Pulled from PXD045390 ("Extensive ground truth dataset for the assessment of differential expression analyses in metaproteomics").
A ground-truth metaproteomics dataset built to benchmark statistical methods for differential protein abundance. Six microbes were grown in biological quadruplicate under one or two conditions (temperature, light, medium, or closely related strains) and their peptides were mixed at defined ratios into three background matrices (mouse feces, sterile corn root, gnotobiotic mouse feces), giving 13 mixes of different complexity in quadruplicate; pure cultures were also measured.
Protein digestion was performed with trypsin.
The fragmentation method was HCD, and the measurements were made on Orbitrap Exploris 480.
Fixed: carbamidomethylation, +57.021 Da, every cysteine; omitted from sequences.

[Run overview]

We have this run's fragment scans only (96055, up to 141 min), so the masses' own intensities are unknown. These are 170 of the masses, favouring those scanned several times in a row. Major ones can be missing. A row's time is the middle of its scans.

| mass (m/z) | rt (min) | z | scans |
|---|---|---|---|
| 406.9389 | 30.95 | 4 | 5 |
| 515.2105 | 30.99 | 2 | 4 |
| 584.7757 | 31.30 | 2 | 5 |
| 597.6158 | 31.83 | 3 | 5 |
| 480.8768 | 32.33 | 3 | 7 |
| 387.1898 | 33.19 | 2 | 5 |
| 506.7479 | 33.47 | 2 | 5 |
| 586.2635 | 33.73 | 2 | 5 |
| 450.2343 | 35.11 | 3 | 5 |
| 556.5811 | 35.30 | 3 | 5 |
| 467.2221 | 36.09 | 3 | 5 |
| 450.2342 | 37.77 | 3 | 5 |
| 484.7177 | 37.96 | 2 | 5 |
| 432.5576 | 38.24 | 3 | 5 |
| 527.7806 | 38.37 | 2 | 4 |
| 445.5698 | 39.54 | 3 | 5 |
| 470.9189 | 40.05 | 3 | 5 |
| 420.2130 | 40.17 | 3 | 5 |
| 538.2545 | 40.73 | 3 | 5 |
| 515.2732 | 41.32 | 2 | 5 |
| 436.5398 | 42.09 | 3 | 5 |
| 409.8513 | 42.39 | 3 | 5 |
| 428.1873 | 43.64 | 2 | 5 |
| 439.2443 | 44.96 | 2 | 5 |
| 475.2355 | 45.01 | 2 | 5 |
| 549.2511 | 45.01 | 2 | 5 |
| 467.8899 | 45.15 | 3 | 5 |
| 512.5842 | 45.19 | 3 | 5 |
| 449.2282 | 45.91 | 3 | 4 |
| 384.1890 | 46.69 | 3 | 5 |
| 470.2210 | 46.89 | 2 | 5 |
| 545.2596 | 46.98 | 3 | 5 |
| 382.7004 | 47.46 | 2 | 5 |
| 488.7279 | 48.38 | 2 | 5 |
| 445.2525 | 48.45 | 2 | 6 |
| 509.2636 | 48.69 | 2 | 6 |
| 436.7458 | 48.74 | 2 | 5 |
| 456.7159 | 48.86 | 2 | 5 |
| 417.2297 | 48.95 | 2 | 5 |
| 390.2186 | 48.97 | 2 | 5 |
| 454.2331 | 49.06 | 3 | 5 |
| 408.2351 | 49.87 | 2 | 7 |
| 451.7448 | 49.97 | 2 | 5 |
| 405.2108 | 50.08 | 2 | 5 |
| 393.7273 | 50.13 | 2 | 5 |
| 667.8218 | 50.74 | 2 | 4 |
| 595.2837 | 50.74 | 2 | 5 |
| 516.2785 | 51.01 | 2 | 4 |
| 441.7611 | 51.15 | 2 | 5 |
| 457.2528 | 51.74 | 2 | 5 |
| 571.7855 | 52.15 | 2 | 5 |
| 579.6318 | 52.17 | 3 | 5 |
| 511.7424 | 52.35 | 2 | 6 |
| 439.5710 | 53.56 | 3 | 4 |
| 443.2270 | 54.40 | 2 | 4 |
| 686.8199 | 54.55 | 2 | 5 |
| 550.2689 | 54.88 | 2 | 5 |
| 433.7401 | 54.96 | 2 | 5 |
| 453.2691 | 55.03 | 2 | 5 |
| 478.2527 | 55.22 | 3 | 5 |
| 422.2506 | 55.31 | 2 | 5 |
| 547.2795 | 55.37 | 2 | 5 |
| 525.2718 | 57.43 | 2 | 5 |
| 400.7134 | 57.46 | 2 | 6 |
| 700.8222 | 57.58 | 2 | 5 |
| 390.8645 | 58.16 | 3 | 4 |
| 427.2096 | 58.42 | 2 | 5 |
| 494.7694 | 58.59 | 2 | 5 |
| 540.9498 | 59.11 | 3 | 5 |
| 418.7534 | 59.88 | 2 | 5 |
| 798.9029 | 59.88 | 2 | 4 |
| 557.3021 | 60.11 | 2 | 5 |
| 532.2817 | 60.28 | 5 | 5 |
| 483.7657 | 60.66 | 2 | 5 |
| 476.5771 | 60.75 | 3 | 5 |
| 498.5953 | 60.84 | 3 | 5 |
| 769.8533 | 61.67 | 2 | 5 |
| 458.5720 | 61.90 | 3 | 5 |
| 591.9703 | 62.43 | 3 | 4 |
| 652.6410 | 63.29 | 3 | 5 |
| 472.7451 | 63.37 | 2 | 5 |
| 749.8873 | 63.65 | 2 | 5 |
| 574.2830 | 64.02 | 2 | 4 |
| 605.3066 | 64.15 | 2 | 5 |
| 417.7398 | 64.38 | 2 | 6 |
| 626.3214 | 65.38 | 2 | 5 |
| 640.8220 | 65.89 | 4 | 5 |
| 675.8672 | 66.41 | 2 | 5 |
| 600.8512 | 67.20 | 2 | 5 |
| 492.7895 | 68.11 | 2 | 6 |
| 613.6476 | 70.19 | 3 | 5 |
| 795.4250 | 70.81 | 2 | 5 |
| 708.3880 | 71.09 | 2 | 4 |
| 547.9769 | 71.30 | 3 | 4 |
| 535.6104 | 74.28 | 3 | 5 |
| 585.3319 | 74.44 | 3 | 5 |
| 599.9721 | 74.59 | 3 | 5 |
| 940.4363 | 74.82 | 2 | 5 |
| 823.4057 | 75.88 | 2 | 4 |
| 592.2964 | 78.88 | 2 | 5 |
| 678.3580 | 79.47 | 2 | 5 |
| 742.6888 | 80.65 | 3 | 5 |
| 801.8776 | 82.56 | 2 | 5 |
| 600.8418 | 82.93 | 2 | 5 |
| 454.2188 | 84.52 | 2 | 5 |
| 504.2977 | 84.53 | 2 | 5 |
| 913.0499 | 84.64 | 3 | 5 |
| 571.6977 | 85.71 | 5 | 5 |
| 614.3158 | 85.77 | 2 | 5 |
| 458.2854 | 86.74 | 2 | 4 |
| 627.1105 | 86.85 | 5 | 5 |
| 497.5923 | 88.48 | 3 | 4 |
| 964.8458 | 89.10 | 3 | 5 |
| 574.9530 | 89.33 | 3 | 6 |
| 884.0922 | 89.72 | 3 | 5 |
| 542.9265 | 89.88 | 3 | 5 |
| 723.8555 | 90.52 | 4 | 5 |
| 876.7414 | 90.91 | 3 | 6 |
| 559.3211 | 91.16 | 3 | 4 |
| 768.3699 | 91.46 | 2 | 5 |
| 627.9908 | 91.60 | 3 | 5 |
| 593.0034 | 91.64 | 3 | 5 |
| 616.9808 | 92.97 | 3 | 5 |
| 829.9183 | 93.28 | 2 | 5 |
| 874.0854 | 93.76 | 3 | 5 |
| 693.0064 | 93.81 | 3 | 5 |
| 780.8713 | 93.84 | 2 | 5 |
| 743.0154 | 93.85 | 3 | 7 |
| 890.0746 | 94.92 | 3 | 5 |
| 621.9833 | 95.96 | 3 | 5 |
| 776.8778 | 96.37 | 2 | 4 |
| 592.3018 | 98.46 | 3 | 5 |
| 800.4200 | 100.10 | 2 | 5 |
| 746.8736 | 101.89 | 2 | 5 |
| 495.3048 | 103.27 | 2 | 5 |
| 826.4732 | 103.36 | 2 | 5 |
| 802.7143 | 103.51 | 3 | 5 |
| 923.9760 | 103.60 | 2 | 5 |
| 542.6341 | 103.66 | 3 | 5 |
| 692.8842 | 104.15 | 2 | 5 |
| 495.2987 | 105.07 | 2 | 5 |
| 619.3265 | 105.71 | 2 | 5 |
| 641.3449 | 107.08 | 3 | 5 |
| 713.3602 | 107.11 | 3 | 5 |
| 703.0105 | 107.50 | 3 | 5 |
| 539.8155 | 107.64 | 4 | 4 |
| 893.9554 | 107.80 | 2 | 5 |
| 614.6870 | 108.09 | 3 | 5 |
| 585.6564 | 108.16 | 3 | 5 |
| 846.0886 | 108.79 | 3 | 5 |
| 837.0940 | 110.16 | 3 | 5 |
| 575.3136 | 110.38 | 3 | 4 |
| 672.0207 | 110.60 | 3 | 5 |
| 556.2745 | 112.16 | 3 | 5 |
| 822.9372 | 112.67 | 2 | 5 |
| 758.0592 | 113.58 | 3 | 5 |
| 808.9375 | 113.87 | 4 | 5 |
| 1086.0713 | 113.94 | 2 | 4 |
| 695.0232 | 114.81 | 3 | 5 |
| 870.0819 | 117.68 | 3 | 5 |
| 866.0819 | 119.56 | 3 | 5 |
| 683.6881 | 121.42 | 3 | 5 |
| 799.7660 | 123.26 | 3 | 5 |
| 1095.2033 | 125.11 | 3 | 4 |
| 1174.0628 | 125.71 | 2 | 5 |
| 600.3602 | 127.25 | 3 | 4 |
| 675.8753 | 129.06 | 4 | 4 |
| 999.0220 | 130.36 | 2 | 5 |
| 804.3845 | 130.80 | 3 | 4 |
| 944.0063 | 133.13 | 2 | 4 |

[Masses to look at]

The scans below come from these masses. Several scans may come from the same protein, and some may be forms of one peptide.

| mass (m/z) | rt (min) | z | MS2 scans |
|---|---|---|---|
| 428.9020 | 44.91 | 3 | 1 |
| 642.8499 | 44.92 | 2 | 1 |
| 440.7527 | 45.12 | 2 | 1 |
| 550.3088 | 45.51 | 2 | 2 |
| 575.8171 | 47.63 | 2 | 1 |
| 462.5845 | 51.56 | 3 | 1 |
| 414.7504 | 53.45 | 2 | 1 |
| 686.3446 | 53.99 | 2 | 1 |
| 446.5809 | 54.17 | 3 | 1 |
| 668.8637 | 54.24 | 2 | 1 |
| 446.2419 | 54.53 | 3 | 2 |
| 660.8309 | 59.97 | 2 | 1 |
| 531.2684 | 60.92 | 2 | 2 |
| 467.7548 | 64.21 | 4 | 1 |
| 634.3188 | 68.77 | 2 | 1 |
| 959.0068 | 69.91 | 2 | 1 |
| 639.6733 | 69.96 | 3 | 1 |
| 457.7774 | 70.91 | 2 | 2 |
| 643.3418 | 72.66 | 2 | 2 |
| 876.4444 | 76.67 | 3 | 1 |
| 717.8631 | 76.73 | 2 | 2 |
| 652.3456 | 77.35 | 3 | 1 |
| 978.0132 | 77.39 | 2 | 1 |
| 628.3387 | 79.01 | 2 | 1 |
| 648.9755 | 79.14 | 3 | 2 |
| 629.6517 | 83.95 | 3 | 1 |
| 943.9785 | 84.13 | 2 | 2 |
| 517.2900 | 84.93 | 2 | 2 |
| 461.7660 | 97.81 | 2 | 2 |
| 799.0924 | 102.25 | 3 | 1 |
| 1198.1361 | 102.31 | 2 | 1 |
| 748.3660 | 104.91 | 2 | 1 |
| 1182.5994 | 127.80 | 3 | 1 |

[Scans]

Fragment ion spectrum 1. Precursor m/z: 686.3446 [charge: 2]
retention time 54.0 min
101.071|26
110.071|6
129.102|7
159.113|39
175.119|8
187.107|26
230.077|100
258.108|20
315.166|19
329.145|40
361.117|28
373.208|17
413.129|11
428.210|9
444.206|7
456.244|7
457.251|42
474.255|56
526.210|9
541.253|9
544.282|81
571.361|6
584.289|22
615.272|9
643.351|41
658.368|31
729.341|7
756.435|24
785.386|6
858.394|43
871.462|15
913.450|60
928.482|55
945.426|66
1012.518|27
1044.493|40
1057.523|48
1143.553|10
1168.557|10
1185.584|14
What each peak is: y5 at 544.28, y9 at 928.48, y10 at 1057.52, y4 at 457.25, y6 at 643.35, a2 at 159.11, b2 at 187.11, imm(Q) at 101.07, y7 at 756.44, y11-H2O²⁺ at 584.29, internal QE at 258.11, b3 at 315.17, y8 at 871.46, y11 at 1185.58, y11-NH3 at 1168.56, y1 at 175.12, b4 at 444.21, b7 at 729.34
Sequence: SVQEGDLVSPGQR (confident, 99%)
Protein: HlyD secretion protein (RL4180, Q1MBL4, Rhizobium johnstonii)
Further peaks fit a co-eluting peptide: DNVVSPEAEAEGR (2+), giving b2 at 230.08, b3 at 329.15, b4 at 428.21, y8 at 858.39, y9 at 945.43, y10 at 1044.49

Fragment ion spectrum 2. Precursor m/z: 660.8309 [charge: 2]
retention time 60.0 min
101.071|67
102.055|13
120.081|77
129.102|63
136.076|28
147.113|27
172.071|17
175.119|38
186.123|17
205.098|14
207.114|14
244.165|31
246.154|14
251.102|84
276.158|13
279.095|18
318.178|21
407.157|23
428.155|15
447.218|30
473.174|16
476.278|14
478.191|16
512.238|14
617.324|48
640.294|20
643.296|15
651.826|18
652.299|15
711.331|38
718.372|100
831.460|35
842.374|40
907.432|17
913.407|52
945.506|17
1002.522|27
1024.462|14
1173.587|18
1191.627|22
What each peak is: y7 at 718.37, imm(F) at 120.08, y1-H2O at 129.10, y6 at 617.32, y8 at 831.46, y4 at 447.22, y10 at 1002.52, y1 at 147.11, y3 at 318.18, y12 at 1173.59, precursor-H2O²⁺ at 651.83, y9 at 945.51, b5-NH3 at 473.17, b2 at 205.10, imm(E) at 102.06
Sequence: FGNGNITGIEGNK (confident, 99%)
Protein: DNA 3'-5' helicase (pcrA, Q1ME62, Rhizobium johnstonii)

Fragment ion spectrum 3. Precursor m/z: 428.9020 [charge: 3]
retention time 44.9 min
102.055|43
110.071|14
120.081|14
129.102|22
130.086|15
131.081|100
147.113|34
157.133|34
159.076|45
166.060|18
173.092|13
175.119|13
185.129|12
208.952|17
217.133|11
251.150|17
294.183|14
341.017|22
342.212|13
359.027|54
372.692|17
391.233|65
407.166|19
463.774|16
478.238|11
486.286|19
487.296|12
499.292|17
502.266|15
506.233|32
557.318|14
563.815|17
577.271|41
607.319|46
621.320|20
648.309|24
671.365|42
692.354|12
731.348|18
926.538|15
What each peak is: a2 at 131.08, b2 at 159.08, imm(E) at 102.06, y1 at 147.11, y1-H2O at 129.10, y10²⁺ at 563.82, y9²⁺ at 499.29, y8²⁺ at 463.77, y1-NH3 at 130.09, y8 at 926.54
Sequence: SAEAPGRLENLK (fairly confident, 90%)
Protein: DNA 3'-5' helicase (pcrA, Q1ME62, Rhizobium johnstonii)

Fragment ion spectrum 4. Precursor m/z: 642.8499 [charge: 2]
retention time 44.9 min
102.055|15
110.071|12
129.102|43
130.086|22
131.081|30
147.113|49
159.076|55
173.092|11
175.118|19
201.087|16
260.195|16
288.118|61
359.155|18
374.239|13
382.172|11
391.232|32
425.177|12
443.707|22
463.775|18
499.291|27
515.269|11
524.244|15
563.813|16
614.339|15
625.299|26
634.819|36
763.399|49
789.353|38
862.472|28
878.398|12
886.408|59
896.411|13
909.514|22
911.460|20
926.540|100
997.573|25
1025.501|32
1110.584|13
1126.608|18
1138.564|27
The same neutral mass as scan 3, at another charge and at about the same time. Shared peaks include scan 3's b2, y1, y8, y8²⁺, y9²⁺ and y10²⁺.
What each peak is: y8 at 926.54, b3 at 288.12, b2 at 159.08, y1 at 147.11, y1-H2O at 129.10, b10 at 1025.50, a2 at 131.08, y9²⁺ at 499.29, b11 at 1138.56, y9 at 997.57, y1-NH3 at 130.09, y8-NH3 at 909.51, b9 at 911.46, y10 at 1126.61, y8²⁺ at 463.78, b4 at 359.16, internal AE at 201.09, y10²⁺ at 563.81, y2 at 260.20, imm(E) at 102.06, y3 at 374.24, a11 at 1110.58, internal AE-CO at 173.09
Sequence: SAEAPGRLENLK (confident, 99%)
Protein: DNA 3'-5' helicase (pcrA, Q1ME62, Rhizobium johnstonii)
Further peaks fit a co-eluting peptide: ETGHVAATEPFK (2+), giving y3 at 391.23, b4 at 425.18, b5 at 524.24, y7 at 763.40, b9 at 896.41

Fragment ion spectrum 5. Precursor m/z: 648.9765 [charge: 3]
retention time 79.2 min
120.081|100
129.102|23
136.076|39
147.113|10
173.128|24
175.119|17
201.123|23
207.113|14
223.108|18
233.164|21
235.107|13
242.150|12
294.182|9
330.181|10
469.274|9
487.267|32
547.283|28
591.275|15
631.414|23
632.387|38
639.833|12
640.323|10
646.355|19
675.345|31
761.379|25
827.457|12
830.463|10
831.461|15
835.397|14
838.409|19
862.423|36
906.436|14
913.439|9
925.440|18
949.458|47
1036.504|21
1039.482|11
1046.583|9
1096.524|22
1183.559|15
What each peak is: imm(F) at 120.08, imm(Y) at 136.08, y4 at 487.27, y6 at 675.35, y1-H2O at 129.10, y7 at 838.41, b4-NH3²⁺ at 223.11, y8 at 925.44, b5 at 591.28, b7 at 835.40, b8 at 906.44, a2 at 235.11, y9 at 1039.48, y1 at 147.11
Sequence: FDKAEPFANSYSTPGWK (confident, 99%)
Protein: DNA 3'-5' helicase (pcrA, Q1ME62, Rhizobium johnstonii)
Further peaks fit a co-eluting peptide: LSFSTDVGESVR (2+), giving y1 at 175.12, b2 at 201.12, y5 at 547.28, y6 at 646.36, y7 at 761.38, y8 at 862.42, y9 at 949.46, y10 at 1096.52, y11 at 1183.56

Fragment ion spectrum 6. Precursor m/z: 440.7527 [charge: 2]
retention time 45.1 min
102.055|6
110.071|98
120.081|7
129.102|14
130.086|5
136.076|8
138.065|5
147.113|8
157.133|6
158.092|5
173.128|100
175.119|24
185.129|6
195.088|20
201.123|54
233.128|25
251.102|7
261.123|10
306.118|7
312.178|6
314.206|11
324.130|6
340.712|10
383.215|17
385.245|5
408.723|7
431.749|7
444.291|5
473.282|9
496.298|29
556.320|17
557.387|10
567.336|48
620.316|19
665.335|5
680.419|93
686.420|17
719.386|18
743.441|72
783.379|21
What each peak is: imm(H) at 110.07, y7 at 743.44, y1 at 175.12, b2 at 195.09, y6 at 686.42, b3-H2O at 306.12, precursor-H2O²⁺ at 431.75, b3 at 324.13, imm(E) at 102.06, y4 at 444.29, y1-NH3 at 158.09
Sequence: HGELVGLR (confident, 99%)
Protein: DNA 3'-5' helicase (pcrA, Q1ME62, Rhizobium johnstonii)
Further peaks fit a co-eluting peptide: TVLAIAHR (2+), giving b2 at 201.12, y2 at 312.18, b3 at 314.21, y3 at 383.22, b4 at 385.25, y4 at 496.30, y5 at 567.34, y6 at 680.42

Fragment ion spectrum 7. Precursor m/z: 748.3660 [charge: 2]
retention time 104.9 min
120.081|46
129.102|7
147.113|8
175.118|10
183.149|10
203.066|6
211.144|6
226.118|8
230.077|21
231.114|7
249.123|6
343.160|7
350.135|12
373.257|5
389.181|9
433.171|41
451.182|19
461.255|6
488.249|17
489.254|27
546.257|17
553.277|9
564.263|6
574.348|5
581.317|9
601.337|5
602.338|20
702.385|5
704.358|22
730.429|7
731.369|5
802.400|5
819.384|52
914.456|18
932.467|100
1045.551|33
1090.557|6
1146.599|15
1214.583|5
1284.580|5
What each peak is: y8 at 932.47, y7 at 819.38, imm(F) at 120.08, b4-H2O at 433.17, y9 at 1045.55, y6 at 704.36, b4 at 451.18, y8-H2O at 914.46, b5-H2O at 546.26, y10 at 1146.60, b3 at 350.14, y1 at 175.12, internal FT-H2O at 231.11, internal FT at 249.12, b2 at 203.07, b5 at 564.26, y3 at 373.26
Sequence: SDFTILDTDDVVR (confident, 99%)
Protein: DNA 3'-5' helicase (pcrA, Q1ME62, Rhizobium johnstonii)

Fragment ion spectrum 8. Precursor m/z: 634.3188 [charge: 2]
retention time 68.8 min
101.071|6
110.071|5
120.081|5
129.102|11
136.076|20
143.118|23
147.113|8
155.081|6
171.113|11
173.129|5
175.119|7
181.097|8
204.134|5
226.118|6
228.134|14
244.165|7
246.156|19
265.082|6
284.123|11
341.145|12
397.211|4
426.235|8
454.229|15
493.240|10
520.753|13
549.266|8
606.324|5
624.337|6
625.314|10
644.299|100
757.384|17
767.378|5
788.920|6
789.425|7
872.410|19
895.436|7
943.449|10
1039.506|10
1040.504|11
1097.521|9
What each peak is: y6 at 644.30, a2 at 143.12, y8 at 872.41, y2 at 246.16, y7 at 757.38, b3 at 228.13, y10²⁺ at 520.75, internal GPAD at 341.15, y10 at 1040.50, b2 at 171.11, internal PAD at 284.12, precursor-H2O²⁺ at 625.31, y9 at 943.45, b6-H2O at 493.24, y11 at 1097.52, y11²⁺ at 549.27, y1 at 175.12, b7 at 624.34, internal GPA at 226.12, internal GP at 155.08, b7-H2O at 606.32, internal PADI at 397.21
Sequence: GLGPADIPEGDAR (confident, 99%)
Protein: DNA 3'-5' helicase (pcrA, Q1ME62, Rhizobium johnstonii)

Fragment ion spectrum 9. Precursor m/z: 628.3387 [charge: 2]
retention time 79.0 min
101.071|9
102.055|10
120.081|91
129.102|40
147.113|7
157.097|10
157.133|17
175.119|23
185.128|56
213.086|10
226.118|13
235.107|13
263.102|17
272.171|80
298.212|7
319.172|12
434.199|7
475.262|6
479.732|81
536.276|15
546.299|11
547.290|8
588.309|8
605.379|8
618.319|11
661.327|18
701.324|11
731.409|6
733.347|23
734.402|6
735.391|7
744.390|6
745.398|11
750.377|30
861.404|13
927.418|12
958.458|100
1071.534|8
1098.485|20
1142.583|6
What each peak is: y9 at 958.46, y9²⁺ at 479.73, b2 at 185.13, y7 at 733.35, y1 at 175.12, a2 at 157.13, y10²⁺ at 536.28, y8 at 861.40, internal PQ at 226.12, y3 at 319.17, y6 at 618.32, imm(Q) at 101.07, y10 at 1071.53, b3 at 298.21, y4 at 434.20, y11 at 1142.58
Sequence: IALPQDALDSGR (confident, 99%)
Protein: HlyD secretion protein (RL4180, Q1MBL4, Rhizobium johnstonii)

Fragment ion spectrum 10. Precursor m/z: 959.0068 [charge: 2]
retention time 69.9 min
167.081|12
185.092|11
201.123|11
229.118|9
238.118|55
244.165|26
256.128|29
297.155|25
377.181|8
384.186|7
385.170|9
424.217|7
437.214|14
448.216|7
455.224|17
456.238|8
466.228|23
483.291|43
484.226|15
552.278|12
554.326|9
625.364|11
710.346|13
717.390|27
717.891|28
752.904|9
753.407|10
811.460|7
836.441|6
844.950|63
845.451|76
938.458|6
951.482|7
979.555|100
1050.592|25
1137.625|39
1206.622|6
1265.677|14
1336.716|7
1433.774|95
What each peak is: y11 at 979.56, y16 at 1433.77, y19²⁺+i at 845.45, y19²⁺ at 844.95, internal PSA-H2O at 238.12, y5 at 483.29, y13 at 1137.63, internal PSA at 256.13, y16²⁺+i at 717.89, y16²⁺ at 717.39, y2 at 244.17, y12 at 1050.59, internal PAQ at 297.16, b5-H2O at 466.23, internal PAQSA at 455.22, y14 at 1265.68, internal PSAPAQ at 552.28, internal PS-H2O at 167.08, internal PS at 185.09, y7 at 625.36, a2 at 201.12, y17²⁺+i at 753.41, y6 at 554.33, b2 at 229.12, y17²⁺ at 752.90, y15 at 1336.72, y9 at 811.46, internal PAQS at 384.19, internal PSAPA at 424.22, y19-NH3²⁺ at 836.44, b10 at 938.46
Sequence: EVPSAPAQSAPASVAAPAAPK (confident, 99%)
Protein: HlyD secretion protein (RL4180, Q1MBL4, Rhizobium johnstonii)

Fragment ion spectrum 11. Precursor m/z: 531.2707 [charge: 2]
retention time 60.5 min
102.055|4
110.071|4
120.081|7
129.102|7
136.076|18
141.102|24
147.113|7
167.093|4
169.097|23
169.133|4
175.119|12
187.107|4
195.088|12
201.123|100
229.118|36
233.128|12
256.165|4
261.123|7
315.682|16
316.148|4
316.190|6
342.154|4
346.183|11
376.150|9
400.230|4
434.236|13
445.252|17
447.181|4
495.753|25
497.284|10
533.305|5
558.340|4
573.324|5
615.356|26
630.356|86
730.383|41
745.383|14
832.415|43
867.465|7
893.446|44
What each peak is: y8 at 893.45, y7 at 730.38, y6 at 615.36, y9²⁺ at 495.75, a2 at 141.10, b2 at 169.10, imm(Y) at 136.08, y4 at 445.25, y1 at 175.12, y3 at 346.18, internal PYD at 376.15, y5 at 558.34
Sequence: APYDGIVGNR (confident, 99%)
Protein: HlyD secretion protein (RL4180, Q1MBL4, Rhizobium johnstonii)
Further peaks fit a co-eluting peptide: DLSDPVTTGR (2+), giving b2 at 229.12, b3 at 316.15, y4 at 434.24, y5 at 533.31, y6 at 630.36, y7 at 745.38, y8 at 832.42

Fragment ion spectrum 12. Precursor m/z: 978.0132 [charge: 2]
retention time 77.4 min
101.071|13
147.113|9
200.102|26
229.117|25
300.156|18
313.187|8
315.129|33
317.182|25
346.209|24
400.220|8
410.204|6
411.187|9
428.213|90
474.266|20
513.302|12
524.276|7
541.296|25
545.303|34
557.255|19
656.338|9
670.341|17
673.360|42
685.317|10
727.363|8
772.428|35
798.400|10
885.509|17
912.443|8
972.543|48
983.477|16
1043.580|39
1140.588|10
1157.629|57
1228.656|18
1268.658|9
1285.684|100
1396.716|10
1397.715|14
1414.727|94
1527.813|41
What each peak is: y13 at 1285.68, y14 at 1414.73, b4 at 428.21, y11 at 1157.63, y9 at 972.54, y6 at 673.36, y15 at 1527.81, y10 at 1043.58, y7 at 772.43, y5 at 545.30, internal DAQ at 315.13, internal AQ at 200.10, b5 at 541.30, b2 at 229.12, y3 at 346.21, y4 at 474.27, y12 at 1228.66, b3 at 300.16, b6 at 670.34, y8 at 885.51, b10 at 983.48, y14-NH3 at 1397.72, imm(Q) at 101.07, a5 at 513.30, b8 at 798.40, y14-H2O at 1396.72, y11-NH3 at 1140.59, y6-NH3 at 656.34, b4-NH3 at 411.19, y13-NH3 at 1268.66, y1 at 147.11, internal AQI at 313.19, a4 at 400.22, b7 at 727.36, b9 at 912.44, b5-NH3 at 524.28, b4-H2O at 410.20
Sequence: IDAQIEGANASLVQAQAQK (confident, 99%)
Protein: HlyD secretion protein (RL4180, Q1MBL4, Rhizobium johnstonii)

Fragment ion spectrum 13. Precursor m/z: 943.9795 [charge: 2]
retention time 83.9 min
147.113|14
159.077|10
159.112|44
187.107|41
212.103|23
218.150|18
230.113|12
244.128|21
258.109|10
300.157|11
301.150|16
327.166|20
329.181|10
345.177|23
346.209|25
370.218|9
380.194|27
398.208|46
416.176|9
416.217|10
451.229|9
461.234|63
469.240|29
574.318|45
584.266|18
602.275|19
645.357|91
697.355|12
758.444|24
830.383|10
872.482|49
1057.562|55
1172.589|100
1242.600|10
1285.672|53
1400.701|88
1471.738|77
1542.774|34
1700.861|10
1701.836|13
What each peak is: y11 at 1172.59, y6 at 645.36, y13 at 1400.70, y14 at 1471.74, y4 at 461.23, y10 at 1057.56, y12 at 1285.67, y8 at 872.48, y5 at 574.32, a2 at 159.11, b2 at 187.11, y15 at 1542.77, b6-H2O at 469.24, y3 at 346.21, y7 at 758.44, b4 at 345.18, internal GTA-H2O at 212.10, b3 at 244.13, b4-H2O at 327.17, b7 at 602.28, b7-H2O at 584.27, y2 at 218.15, internal GTAA at 301.15, y1 at 147.11, b8-H2O at 697.36, internal GTA at 230.11, internal ADL at 300.16, internal GT at 159.08, internal AAD at 258.11, y3-NH3 at 329.18, b9 at 830.38, b5 at 416.22, b13 at 1242.60
Sequence: SVGTAADLDNANIALDQAK (confident, 99%)
Protein: HlyD secretion protein (RL4180, Q1MBL4, Rhizobium johnstonii)

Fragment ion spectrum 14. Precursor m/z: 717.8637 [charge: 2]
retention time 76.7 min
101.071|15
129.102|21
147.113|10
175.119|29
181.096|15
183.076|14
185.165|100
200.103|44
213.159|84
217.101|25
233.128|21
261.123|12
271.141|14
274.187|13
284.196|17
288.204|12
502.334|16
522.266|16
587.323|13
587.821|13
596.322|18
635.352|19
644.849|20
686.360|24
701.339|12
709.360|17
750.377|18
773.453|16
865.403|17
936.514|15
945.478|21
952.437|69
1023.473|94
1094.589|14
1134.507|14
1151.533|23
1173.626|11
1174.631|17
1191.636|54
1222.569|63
What each peak is: a2 at 185.17, y9 at 1023.47, b2 at 213.16, y8 at 952.44, y11 at 1222.57, internal AQ at 200.10, y1 at 175.12, y10 at 1151.53, y5 at 635.35, y6 at 750.38, b3 at 284.20, y7 at 865.40, y4 at 522.27, imm(Q) at 101.07, y10-NH3 at 1134.51, internal AQA at 271.14
Sequence: LVAQASDDLAFER (confident, 98%)
Protein: DNA 3'-5' helicase (pcrA, Q1ME62, Rhizobium johnstonii)

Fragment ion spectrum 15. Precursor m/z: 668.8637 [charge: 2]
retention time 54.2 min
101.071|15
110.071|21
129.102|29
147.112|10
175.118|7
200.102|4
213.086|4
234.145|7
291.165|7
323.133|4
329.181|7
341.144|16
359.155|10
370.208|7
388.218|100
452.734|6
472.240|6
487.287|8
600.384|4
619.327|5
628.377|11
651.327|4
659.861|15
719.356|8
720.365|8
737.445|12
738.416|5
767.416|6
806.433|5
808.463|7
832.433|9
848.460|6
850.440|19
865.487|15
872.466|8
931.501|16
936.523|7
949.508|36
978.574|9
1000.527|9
What each peak is: y4 at 388.22, b8 at 949.51, y1-H2O at 129.10, imm(H) at 110.07, b7 at 850.44, b3-H2O at 341.14, b8-H2O at 931.50, y8 at 865.49, imm(Q) at 101.07, precursor-H2O²⁺ at 659.86, y1 at 147.11, b3 at 359.16, y9 at 978.57, b7-H2O at 832.43, y5 at 487.29, y2 at 234.15, y4-H2O at 370.21, y3 at 291.17, y8-NH3 at 848.46, b4 at 472.24, b2-H2O at 213.09
Sequence: ETQIQHLVPGSK (confident, 99%)
Protein: HlyD secretion protein (RL4180, Q1MBL4, Rhizobium johnstonii)

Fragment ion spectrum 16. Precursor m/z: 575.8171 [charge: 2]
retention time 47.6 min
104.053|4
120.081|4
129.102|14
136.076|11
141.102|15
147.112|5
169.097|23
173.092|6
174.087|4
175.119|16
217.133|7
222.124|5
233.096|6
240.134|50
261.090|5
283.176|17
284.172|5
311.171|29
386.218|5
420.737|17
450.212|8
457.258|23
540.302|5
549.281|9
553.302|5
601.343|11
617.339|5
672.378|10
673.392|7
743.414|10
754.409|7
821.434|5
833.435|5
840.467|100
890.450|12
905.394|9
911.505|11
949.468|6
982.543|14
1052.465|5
What each peak is: y10 at 840.47, b3 at 240.13, b4 at 311.17, b2 at 169.10, y10²⁺ at 420.74, a4 at 283.18, y1 at 175.12, a2 at 141.10, y12 at 982.54, y7 at 601.34, y11 at 911.51, y9 at 743.41, y8 at 672.38, y13²⁺ at 540.30, b3-H2O at 222.12
Sequence: APAAPAAGGGIAAR (confident, 99%)
Protein: DNA 3'-5' helicase (pcrA, Q1ME62, Rhizobium johnstonii)

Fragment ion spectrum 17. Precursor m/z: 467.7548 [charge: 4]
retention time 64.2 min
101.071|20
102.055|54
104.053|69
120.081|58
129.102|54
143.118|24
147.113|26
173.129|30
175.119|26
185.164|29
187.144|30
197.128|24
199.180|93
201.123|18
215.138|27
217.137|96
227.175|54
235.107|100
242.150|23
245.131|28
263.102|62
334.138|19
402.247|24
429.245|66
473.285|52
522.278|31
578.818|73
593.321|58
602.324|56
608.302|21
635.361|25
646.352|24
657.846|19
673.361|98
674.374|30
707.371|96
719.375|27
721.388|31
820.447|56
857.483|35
What each peak is: y10²⁺ at 593.32, y1-H2O at 129.10, imm(E) at 102.06, y1 at 147.11, b2 at 242.15, a1 at 101.07, y11²⁺ at 657.85, y2-NH3 at 201.12
Sequence: QIIQAEGLDDKRWPAK (tentative, 45%) / QLIQAEGLDDKRWPAK (tentative, 45%)
The sequence fits with Ile and with Leu.
Protein: DNA 3'-5' helicase (pcrA, Q1ME62, Rhizobium johnstonii)
Further peaks fit a co-eluting peptide: DFAEAVAGR (2+), giving y1 at 175.12, b2 at 263.10, b3 at 334.14, y4 at 402.25, y5 at 473.29, y6 at 602.32, y7 at 673.36

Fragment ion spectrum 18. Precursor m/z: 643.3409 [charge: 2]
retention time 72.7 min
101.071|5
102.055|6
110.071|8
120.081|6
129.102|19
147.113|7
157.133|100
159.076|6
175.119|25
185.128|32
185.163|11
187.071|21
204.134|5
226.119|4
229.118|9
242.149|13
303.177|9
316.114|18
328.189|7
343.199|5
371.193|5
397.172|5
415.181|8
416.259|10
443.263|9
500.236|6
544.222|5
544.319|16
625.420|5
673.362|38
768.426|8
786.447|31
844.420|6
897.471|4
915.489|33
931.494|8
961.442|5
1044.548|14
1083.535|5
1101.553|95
What each peak is: a2 at 157.13, y9 at 1101.55, y5 at 673.36, y7 at 915.49, b2 at 185.13, y6 at 786.45, y1 at 175.12, internal GE at 187.07, internal GEE at 316.11, y4 at 544.32, b3 at 242.15, y3 at 416.26, y2 at 303.18, internal GE-CO at 159.08, imm(E) at 102.06, b5 at 500.24, b4 at 371.19, y9-H2O at 1083.54, imm(Q) at 101.07, a4 at 343.20, y7-H2O at 897.47
Sequence: AIGEEIEQLQR (confident, 99%)
Protein: DNA 3'-5' helicase (pcrA, Q1ME62, Rhizobium johnstonii)

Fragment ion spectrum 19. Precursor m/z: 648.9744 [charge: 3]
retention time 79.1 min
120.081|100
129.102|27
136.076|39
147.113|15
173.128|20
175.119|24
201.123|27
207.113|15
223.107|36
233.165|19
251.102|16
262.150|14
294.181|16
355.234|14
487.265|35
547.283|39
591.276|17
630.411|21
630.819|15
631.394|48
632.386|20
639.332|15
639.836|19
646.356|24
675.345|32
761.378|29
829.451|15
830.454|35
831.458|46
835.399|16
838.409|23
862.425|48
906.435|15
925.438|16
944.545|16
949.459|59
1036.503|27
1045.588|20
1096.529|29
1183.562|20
The same precursor as scan 5 and at about the same time. Shared peaks include that scan's b5, b7, b8, y1, y4, y6, y7 and y8.
What each peak is: imm(F) at 120.08, imm(Y) at 136.08, b4-NH3²⁺ at 223.11, y4 at 487.27, y6 at 675.35, y1-H2O at 129.10, y7 at 838.41, b5 at 591.28, y8 at 925.44, b7 at 835.40, b8 at 906.44, y1 at 147.11
Sequence: FDKAEPFANSYSTPGWK (confident, 99%)
Protein: DNA 3'-5' helicase (pcrA, Q1ME62, Rhizobium johnstonii)
Further peaks fit a co-eluting peptide: LSFSTDVGESVR (2+), giving y1 at 175.12, b2 at 201.12, y5 at 547.28, y6 at 646.36, y7 at 761.38, y8 at 862.43, y9 at 949.46, y10 at 1096.53, y11 at 1183.56

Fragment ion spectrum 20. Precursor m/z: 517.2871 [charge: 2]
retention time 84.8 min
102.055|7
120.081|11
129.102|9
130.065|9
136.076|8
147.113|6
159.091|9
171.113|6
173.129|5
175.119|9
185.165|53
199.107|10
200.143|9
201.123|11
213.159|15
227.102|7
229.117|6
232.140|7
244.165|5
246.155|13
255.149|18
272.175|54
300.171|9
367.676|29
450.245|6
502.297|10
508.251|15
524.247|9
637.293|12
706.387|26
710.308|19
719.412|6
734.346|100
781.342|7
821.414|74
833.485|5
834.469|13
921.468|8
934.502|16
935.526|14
What each peak is: y7 at 821.41, a2 at 185.17, y6 at 706.39, y8 at 934.50, b2 at 213.16, imm(F) at 120.08, y4 at 502.30, imm(E) at 102.06
Sequence: VLDGFVERV (confident, 99%)
Protein: DNA 3'-5' helicase (pcrA, Q1ME62, Rhizobium johnstonii)

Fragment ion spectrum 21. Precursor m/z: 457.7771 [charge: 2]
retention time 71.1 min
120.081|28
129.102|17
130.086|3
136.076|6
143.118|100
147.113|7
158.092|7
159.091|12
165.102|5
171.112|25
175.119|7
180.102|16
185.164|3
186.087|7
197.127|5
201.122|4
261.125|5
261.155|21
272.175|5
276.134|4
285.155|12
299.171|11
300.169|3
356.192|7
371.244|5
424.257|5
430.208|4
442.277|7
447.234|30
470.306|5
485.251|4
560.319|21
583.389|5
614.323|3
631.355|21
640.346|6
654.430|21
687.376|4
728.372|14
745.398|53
What each peak is: y6 at 654.43, y1-NH3 at 158.09, y1 at 175.12, y5 at 583.39, y3 at 371.24, b2-CH4SO at 197.13, y4 at 470.31, b2 at 261.13
Sequence: LM(ox)ALVPVR (fairly confident, 90%)
Protein: HlyD secretion protein (RL4180, Q1MBL4, Rhizobium johnstonii)
Further peaks fit a co-eluting peptide: GLNALWNK (2+), giving y1 at 147.11, b2 at 171.11, y2 at 261.16, b3 at 285.16, b4 at 356.19, y3 at 447.23, y4 at 560.32, y5 at 631.36, y6 at 745.40

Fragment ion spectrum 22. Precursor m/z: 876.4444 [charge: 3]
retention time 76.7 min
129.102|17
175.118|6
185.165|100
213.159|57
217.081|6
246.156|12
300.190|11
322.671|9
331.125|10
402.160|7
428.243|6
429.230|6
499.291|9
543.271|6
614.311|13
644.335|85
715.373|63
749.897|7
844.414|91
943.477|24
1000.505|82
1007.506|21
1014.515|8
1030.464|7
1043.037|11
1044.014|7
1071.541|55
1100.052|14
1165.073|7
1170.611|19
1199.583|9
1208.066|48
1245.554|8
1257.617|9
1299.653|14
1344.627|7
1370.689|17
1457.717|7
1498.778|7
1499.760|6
What each peak is: a2 at 185.17, y8 at 844.41, y6 at 644.34, y10 at 1000.51, y7 at 715.37, b2 at 213.16, y11 at 1071.54, y24²⁺ at 1208.07, y9 at 943.48, y20²⁺ at 1007.51, y12 at 1170.61, y14 at 1370.69, y22²⁺ at 1100.05, y13 at 1299.65, b6 at 614.31, y2 at 246.16, b3 at 300.19, y21²⁺ at 1043.04, internal SEN at 331.13, y6²⁺ at 322.67, b12 at 1257.62, y24-NH3²⁺ at 1199.58, b14 at 1457.72, internal SENA at 402.16, y15²⁺ at 749.90, y15 at 1498.78, b10 at 1030.46, internal SE at 217.08, b4 at 429.23, b5 at 543.27, y1 at 175.12
Sequence: IVSENAGTEEVKAEVAGVEAPTAEAR (confident, 99%)
Protein: HlyD secretion protein (RL4180, Q1MBL4, Rhizobium johnstonii)

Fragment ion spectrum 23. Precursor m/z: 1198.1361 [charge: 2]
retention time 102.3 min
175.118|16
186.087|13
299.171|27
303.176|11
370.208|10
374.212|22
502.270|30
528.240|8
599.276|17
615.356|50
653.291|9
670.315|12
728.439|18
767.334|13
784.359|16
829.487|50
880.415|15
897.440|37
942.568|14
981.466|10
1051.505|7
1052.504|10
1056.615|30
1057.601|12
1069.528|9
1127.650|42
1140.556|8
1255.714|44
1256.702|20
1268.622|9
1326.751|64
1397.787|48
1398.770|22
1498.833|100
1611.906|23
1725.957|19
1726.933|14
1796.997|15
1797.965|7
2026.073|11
What each peak is: y14 at 1498.83, y12 at 1326.75, y7 at 829.49, y5 at 615.36, y13 at 1397.79, y11 at 1255.71, y10 at 1127.65, b10 at 897.44, y9 at 1056.62, y4 at 502.27, b3 at 299.17, y15 at 1611.91, y3 at 374.21, y16 at 1725.96, y6 at 728.44, b7 at 599.28, b9 at 784.36, y1 at 175.12, y17 at 1797.00, b10-NH3 at 880.42, y8 at 942.57, b2 at 186.09, b9-NH3 at 767.33, b8 at 670.32, y2 at 303.18, y20 at 2026.07, b12-NH3 at 1052.50, b4 at 370.21, b11-NH3 at 981.47, b8-NH3 at 653.29, b12 at 1069.53, b14 at 1268.62, b13 at 1140.56, b12-H2O at 1051.51
Sequence: ANLAGGDANITAAQANITILQAQR (confident, 99%)
Protein: HlyD secretion protein (RL4180, Q1MBL4, Rhizobium johnstonii)

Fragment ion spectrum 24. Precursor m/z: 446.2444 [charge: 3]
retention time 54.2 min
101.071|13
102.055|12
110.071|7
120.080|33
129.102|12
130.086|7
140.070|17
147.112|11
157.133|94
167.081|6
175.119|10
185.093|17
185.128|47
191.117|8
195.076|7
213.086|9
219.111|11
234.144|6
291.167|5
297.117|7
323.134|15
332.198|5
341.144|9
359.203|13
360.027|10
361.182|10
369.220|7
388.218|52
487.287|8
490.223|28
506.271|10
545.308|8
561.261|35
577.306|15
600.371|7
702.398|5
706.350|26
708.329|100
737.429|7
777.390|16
Same neutral mass as scan 15, at another charge and at about the same time. Shared peaks include that scan's y1, y2, y3, y4 and y5.
What each peak is: y4 at 388.22, imm(Q) at 101.07, y1-H2O at 129.10, a1 at 102.06, y1 at 147.11, b2-H2O at 213.09, b3-H2O at 341.14, y5 at 487.29, y10-NH3²⁺ at 545.31, y7²⁺ at 369.22, y7 at 737.43, y1-NH3 at 130.09, imm(H) at 110.07, y6 at 600.37, y2 at 234.14, y3 at 291.17
Sequence: ETQIQHLVPGSK (confident, 99%)
Protein: HlyD secretion protein (RL4180, Q1MBL4, Rhizobium johnstonii)
Further peaks fit a co-eluting peptide: AIFAEADR (2+), giving y1 at 175.12, b2 at 185.13, b3 at 332.20, y3 at 361.18, y4 at 490.22, y5 at 561.26, y6 at 708.33

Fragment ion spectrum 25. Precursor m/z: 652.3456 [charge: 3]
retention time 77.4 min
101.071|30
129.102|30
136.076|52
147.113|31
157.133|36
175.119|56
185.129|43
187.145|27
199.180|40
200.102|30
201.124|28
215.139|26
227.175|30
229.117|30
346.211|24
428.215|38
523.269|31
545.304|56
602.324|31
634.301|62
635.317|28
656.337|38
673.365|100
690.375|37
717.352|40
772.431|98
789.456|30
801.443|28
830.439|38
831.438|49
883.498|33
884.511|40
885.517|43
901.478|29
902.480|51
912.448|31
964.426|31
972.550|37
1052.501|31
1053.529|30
The same neutral mass as scan 12, at another charge and at about the same time. Recurring here: scan 12's b9, y1, y3, y5, y6, y7, y8 and y9.
What each peak is: y6 at 673.37, y7 at 772.43, y5 at 545.30, y8 at 885.52, b4 at 428.22, y6-NH3 at 656.34, y9 at 972.55, b9 at 912.45, b11-H2O at 1052.50, y1 at 147.11, y1-H2O at 129.10, b2 at 229.12, imm(Q) at 101.07, a2 at 201.12, y3 at 346.21
Sequence: IDAQIEGANASLVQAQAQK (confident, 99%)
Protein: HlyD secretion protein (RL4180, Q1MBL4, Rhizobium johnstonii)
Further peaks fit a co-eluting peptide: EGTLALDGEIAGR (2+), giving y1 at 175.12, y6 at 602.32, y7 at 717.35, y8 at 830.44, y9 at 901.48

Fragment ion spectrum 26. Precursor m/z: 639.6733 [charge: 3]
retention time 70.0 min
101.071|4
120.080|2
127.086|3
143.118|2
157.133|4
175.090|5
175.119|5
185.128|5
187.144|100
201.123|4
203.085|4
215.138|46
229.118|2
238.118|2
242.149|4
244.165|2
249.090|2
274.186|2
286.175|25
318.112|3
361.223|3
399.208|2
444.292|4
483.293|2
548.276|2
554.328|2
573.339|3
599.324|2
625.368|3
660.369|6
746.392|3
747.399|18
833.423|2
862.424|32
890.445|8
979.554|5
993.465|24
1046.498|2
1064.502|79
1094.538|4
Same neutral mass as scan 10, in a different charge state and at about the same time. Recurring here: scan 10's b2, y2, y5, y6, y7 and y11.
What each peak is: y11 at 979.55, imm(Q) at 101.07, y5²⁺ at 242.15, a2 at 201.12, y7 at 625.37, y5 at 483.29, y6 at 554.33, b2 at 229.12, y2 at 244.17
Sequence: EVPSAPAQSAPASVAAPAAPK (fairly confident, 90%)
Protein: HlyD secretion protein (RL4180, Q1MBL4, Rhizobium johnstonii)
Further peaks fit a co-eluting peptide: LAGFGSFTVSHR (2+), giving y1 at 175.12, b2 at 185.13, y3 at 399.21, y5 at 599.32, y6 at 746.39, y7 at 833.42, y8 at 890.45, y10 at 1094.54

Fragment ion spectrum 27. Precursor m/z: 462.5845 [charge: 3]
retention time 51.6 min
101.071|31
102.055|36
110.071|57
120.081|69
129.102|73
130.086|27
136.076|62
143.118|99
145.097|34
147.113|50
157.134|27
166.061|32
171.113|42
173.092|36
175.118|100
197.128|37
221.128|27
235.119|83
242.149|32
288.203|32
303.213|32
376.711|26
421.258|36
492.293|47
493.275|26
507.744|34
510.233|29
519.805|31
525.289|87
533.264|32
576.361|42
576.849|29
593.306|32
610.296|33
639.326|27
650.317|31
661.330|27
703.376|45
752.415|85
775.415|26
What each peak is: y1 at 175.12, y6 at 703.38, imm(E) at 102.06, y9-NH3²⁺ at 507.74, b2 at 242.15, y4 at 533.26, y2 at 303.21, a1 at 101.07
Sequence: QIIQAEGLDDKR (tentative, 45%) / QLIQAEGLDDKR (tentative, 45%)
The sequence fits with Ile and with Leu.
Protein: DNA 3'-5' helicase (pcrA, Q1ME62, Rhizobium johnstonii)

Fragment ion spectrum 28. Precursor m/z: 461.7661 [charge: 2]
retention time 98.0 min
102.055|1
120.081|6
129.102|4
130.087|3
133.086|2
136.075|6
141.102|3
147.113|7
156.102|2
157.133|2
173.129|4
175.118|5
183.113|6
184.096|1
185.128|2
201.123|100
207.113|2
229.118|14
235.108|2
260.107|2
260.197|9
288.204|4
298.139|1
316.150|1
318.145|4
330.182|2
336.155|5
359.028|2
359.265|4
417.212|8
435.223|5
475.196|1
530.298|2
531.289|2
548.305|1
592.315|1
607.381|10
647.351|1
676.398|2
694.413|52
What each peak is: a2 at 201.12, y6 at 694.41, b2 at 229.12, y5 at 607.38, y2 at 260.20, y1 at 147.11, imm(F) at 120.08, internal SFT at 336.16, internal SFTV at 435.22, internal SFT-H2O at 318.15, y1-H2O at 129.10, y3 at 359.27, y1-NH3 at 130.09, y6-H2O at 676.40, internal SF-CO at 207.11, internal SF at 235.11, b3-H2O at 298.14, b3 at 316.15
Sequence: DLSFTVLK (tentative, 45%) / DISFTVLK (tentative, 45%)
The sequence fits with Ile and with Leu.
Protein: HlyD secretion protein (RL4180, Q1MBL4, Rhizobium johnstonii)

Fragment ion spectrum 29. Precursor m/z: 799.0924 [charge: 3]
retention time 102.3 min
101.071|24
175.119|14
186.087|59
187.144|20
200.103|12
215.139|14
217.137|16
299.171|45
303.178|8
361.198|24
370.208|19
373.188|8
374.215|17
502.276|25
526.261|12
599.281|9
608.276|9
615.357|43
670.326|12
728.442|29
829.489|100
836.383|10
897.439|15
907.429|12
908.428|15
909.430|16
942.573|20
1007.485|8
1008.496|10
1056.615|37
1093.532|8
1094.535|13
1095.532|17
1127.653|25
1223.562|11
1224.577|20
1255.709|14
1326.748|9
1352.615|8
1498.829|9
Same neutral mass as scan 23, at another charge and at about the same time. Shared peaks include that scan's y6, y7, y8, y9, y10, y11, y12 and y14.
What each peak is: y7 at 829.49, b2 at 186.09, b3 at 299.17, y5 at 615.36, y9 at 1056.62, y6 at 728.44, y10 at 1127.65, y4 at 502.28, imm(Q) at 101.07, internal IT-CO at 187.14, y8 at 942.57, b4 at 370.21, y3 at 374.22, b10 at 897.44, y11 at 1255.71, y1 at 175.12, internal IT at 215.14, internal AQ at 200.10, b7 at 599.28, y14 at 1498.83, y12 at 1326.75, y2 at 303.18
Sequence: ANLAGGDANITAAQANITILQAQR (confident, 99%)
Protein: HlyD secretion protein (RL4180, Q1MBL4, Rhizobium johnstonii)
Further peaks fit a co-eluting peptide: MLQESVDALFDNGR (2+), giving b3 at 373.19, y5 at 608.28, y8 at 907.43, y10 at 1093.53

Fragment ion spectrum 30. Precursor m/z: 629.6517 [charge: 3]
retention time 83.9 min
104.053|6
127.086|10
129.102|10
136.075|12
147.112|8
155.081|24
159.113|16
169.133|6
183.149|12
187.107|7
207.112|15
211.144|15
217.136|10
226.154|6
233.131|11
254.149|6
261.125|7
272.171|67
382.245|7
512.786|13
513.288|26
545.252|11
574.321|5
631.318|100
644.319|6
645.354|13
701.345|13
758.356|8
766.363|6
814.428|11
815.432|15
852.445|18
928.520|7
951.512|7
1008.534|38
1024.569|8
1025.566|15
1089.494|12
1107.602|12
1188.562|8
Same neutral mass as scan 13, in a different charge state and at about the same time. The peaks in common include that scan's b2, y1, y5 and y6.
What each peak is: a2 at 159.11, y6 at 645.35, y1-H2O at 129.10, y1 at 147.11, b2 at 187.11, y5 at 574.32
Sequence: SVGTAADLDNANIALDQAK (tentative, 60%)
Protein: HlyD secretion protein (RL4180, Q1MBL4, Rhizobium johnstonii), if the peptide is right

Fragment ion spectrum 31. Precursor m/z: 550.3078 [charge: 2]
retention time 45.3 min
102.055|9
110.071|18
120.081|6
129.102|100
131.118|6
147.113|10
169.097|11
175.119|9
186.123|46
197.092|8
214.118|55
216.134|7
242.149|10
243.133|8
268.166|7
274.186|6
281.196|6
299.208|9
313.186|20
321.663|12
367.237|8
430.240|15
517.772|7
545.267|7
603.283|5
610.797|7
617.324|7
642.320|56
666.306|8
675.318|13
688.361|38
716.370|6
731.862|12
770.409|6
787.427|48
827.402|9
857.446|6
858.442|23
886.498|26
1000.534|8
What each peak is: y1-H2O at 129.10, b2 at 214.12, y7 at 787.43, a2 at 186.12, y6 at 688.36, y8 at 886.50, b3 at 313.19, y1 at 147.11, imm(E) at 102.06, b2-NH3 at 197.09, y9 at 1000.53, y5 at 617.32, y7-NH3 at 770.41
Sequence: VNVVANQEVK (confident, 99%)
Protein: HlyD secretion protein (RL4180, Q1MBL4, Rhizobium johnstonii)
Further peaks fit a co-eluting peptide: GKIEFDTSKPDGTPR (3+), giving y1 at 175.12, b3 at 299.21, y4 at 430.24, y5 at 545.27, y6 at 642.32, y8 at 857.45

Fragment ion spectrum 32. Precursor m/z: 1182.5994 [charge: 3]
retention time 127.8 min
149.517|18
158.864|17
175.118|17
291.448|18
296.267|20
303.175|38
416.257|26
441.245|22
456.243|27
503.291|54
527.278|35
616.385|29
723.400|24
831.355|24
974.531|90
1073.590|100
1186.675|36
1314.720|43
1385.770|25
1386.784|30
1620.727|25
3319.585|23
What each peak is: y9 at 1073.59, y8 at 974.53, y4 at 503.29, y11 at 1314.72, y2 at 303.18, y10 at 1186.68, b6 at 527.28, y12+i at 1386.78, y5 at 616.39, b5 at 456.24, y3 at 416.26, y12 at 1385.77, b8-H2O at 723.40, internal QAQI at 441.25, y1 at 175.12
Sequence: AGDVLATLDN(deam)GDYQNALDLAQAQIVTEQLSLQR isolated at M+1 (tentative, 60%) / AGDVLATLDNGDYQN(deam)ALDLAQAQIVTEQLSLQR isolated at M+1 (doubtful, 15%) / AGDVLATLDNGDYQNALDLAQAQIVTEQLSLQR isolated at M+2 (doubtful, 10%)
Either deamidation, or the instrument picked a heavier isotope.
Protein: HlyD secretion protein (RL4180, Q1MBL4, Rhizobium johnstonii)

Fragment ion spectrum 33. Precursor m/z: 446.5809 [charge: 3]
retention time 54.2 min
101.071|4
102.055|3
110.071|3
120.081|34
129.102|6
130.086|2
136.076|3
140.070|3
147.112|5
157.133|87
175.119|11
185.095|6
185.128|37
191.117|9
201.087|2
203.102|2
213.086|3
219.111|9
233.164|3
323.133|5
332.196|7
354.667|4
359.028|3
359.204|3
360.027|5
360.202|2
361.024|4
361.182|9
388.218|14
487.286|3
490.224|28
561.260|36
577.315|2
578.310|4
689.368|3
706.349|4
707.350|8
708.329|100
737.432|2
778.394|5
What each peak is: y4 at 388.22, y1-H2O at 129.10, y1 at 147.11, imm(Q) at 101.07, y5 at 487.29, b2-H2O at 213.09, a1 at 102.06, imm(H) at 110.07, a2 at 203.10, y1-NH3 at 130.09, y7 at 737.43
Sequence: ETQIQHLVPGSK isolated at M+1 (fairly confident, 85%)
Protein: HlyD secretion protein (RL4180, Q1MBL4, Rhizobium johnstonii)

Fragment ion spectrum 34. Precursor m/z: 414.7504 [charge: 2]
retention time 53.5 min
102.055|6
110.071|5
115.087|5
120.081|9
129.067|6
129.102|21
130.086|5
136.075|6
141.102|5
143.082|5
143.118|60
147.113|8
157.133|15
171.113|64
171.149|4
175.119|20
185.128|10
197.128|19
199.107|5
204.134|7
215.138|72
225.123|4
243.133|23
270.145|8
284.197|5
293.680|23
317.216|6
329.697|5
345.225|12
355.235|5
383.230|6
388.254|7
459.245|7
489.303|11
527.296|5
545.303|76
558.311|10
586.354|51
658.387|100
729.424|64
What each peak is: y6 at 658.39, y5 at 545.30, internal LE-CO at 215.14, y7 at 729.42, b2 at 171.11, a2 at 143.12, internal LE at 243.13, y1 at 175.12, internal AL-CO at 157.13, y3 at 345.23, internal AL at 185.13, imm(E) at 102.06, internal AA at 143.08, b3 at 284.20, y6²⁺ at 329.70, y5-H2O at 527.30, internal AA-CO at 115.09, internal LE-H2O at 225.12
Sequence: VALEAAVR (leaning, 75%)
Protein: HlyD secretion protein (RL4180, Q1MBL4, Rhizobium johnstonii), if the peptide is right

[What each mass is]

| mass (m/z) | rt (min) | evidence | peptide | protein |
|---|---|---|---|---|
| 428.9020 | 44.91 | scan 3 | SAEAPGRLENLK | pcrA |
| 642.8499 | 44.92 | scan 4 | SAEAPGRLENLK | pcrA |
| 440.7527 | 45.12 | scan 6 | HGELVGLR | pcrA |
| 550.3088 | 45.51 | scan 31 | VNVVANQEVK | HlyD secretion protein (Q1MBL4) |
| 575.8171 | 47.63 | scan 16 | APAAPAAGGGIAAR | pcrA |
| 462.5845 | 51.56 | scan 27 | QIIQAEGLDDKR (I or L uncertain) | pcrA |
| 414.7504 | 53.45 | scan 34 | VALEAAVR (uncertain) | HlyD secretion protein (Q1MBL4), if the peptide is right |
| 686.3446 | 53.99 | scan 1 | SVQEGDLVSPGQR | HlyD secretion protein (Q1MBL4) |
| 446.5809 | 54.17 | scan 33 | ETQIQHLVPGSK isolated at M+1 | HlyD secretion protein (Q1MBL4) |
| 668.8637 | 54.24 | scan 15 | ETQIQHLVPGSK | HlyD secretion protein (Q1MBL4) |
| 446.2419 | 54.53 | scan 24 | ETQIQHLVPGSK | HlyD secretion protein (Q1MBL4) |
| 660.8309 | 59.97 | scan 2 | FGNGNITGIEGNK | pcrA |
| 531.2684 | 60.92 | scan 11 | APYDGIVGNR | HlyD secretion protein (Q1MBL4) |
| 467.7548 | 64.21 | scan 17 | QIIQAEGLDDKRWPAK (I or L uncertain) | pcrA |
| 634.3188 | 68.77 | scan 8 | GLGPADIPEGDAR | pcrA |
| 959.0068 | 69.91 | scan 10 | EVPSAPAQSAPASVAAPAAPK | HlyD secretion protein (Q1MBL4) |
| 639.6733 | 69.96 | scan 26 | EVPSAPAQSAPASVAAPAAPK | HlyD secretion protein (Q1MBL4) |
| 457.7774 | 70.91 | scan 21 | LM(ox)ALVPVR | HlyD secretion protein (Q1MBL4) |
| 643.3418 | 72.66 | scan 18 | AIGEEIEQLQR | pcrA |
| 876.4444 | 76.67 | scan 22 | IVSENAGTEEVKAEVAGVEAPTAEAR | HlyD secretion protein (Q1MBL4) |
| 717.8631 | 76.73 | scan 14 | LVAQASDDLAFER | pcrA |
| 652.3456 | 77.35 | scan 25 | IDAQIEGANASLVQAQAQK | HlyD secretion protein (Q1MBL4) |
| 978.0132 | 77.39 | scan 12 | IDAQIEGANASLVQAQAQK | HlyD secretion protein (Q1MBL4) |
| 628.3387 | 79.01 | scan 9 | IALPQDALDSGR | HlyD secretion protein (Q1MBL4) |
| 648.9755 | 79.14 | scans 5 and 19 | FDKAEPFANSYSTPGWK | pcrA |
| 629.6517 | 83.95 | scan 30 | SVGTAADLDNANIALDQAK (uncertain) | HlyD secretion protein (Q1MBL4), if the peptide is right |
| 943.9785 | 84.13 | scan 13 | SVGTAADLDNANIALDQAK | HlyD secretion protein (Q1MBL4) |
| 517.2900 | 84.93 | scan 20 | VLDGFVERV | pcrA |
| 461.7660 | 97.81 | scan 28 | DLSFTVLK (I or L uncertain) | HlyD secretion protein (Q1MBL4) |
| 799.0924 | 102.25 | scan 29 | ANLAGGDANITAAQANITILQAQR | HlyD secretion protein (Q1MBL4) |
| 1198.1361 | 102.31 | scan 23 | ANLAGGDANITAAQANITILQAQR | HlyD secretion protein (Q1MBL4) |
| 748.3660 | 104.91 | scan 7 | SDFTILDTDDVVR | pcrA |
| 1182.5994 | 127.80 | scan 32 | AGDVLATLDN(deam)GDYQNALDLAQAQIVTEQLSLQR isolated at M+1 (uncertain) | HlyD secretion protein (Q1MBL4) |

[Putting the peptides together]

- Scans 1, 9, 10, 11, 12, 13, 15, 21, 22, 23, 24, 25, 26, 28, 29, 31, 32 and 33: 13 peptides of HlyD secretion protein (RL4180, Q1MBL4, Rhizobium johnstonii). These scans cover residues 12-58, 116-177, 201-243, 263-301, 311-322 and 373-384 of its 403 residues. Scans 30 and 34 may belong here too.
- Scans 2, 3, 4, 5, 6, 7, 8, 14, 16, 17, 18, 19, 20 and 27: 12 peptides of DNA 3'-5' helicase (pcrA, Q1ME62, Rhizobium johnstonii). These scans cover residues 32-45, 154-174, 178-193, 206-218, 393-403, 458-470, 560-571, 716-732, 796-808 and 821-829 of its 829 residues.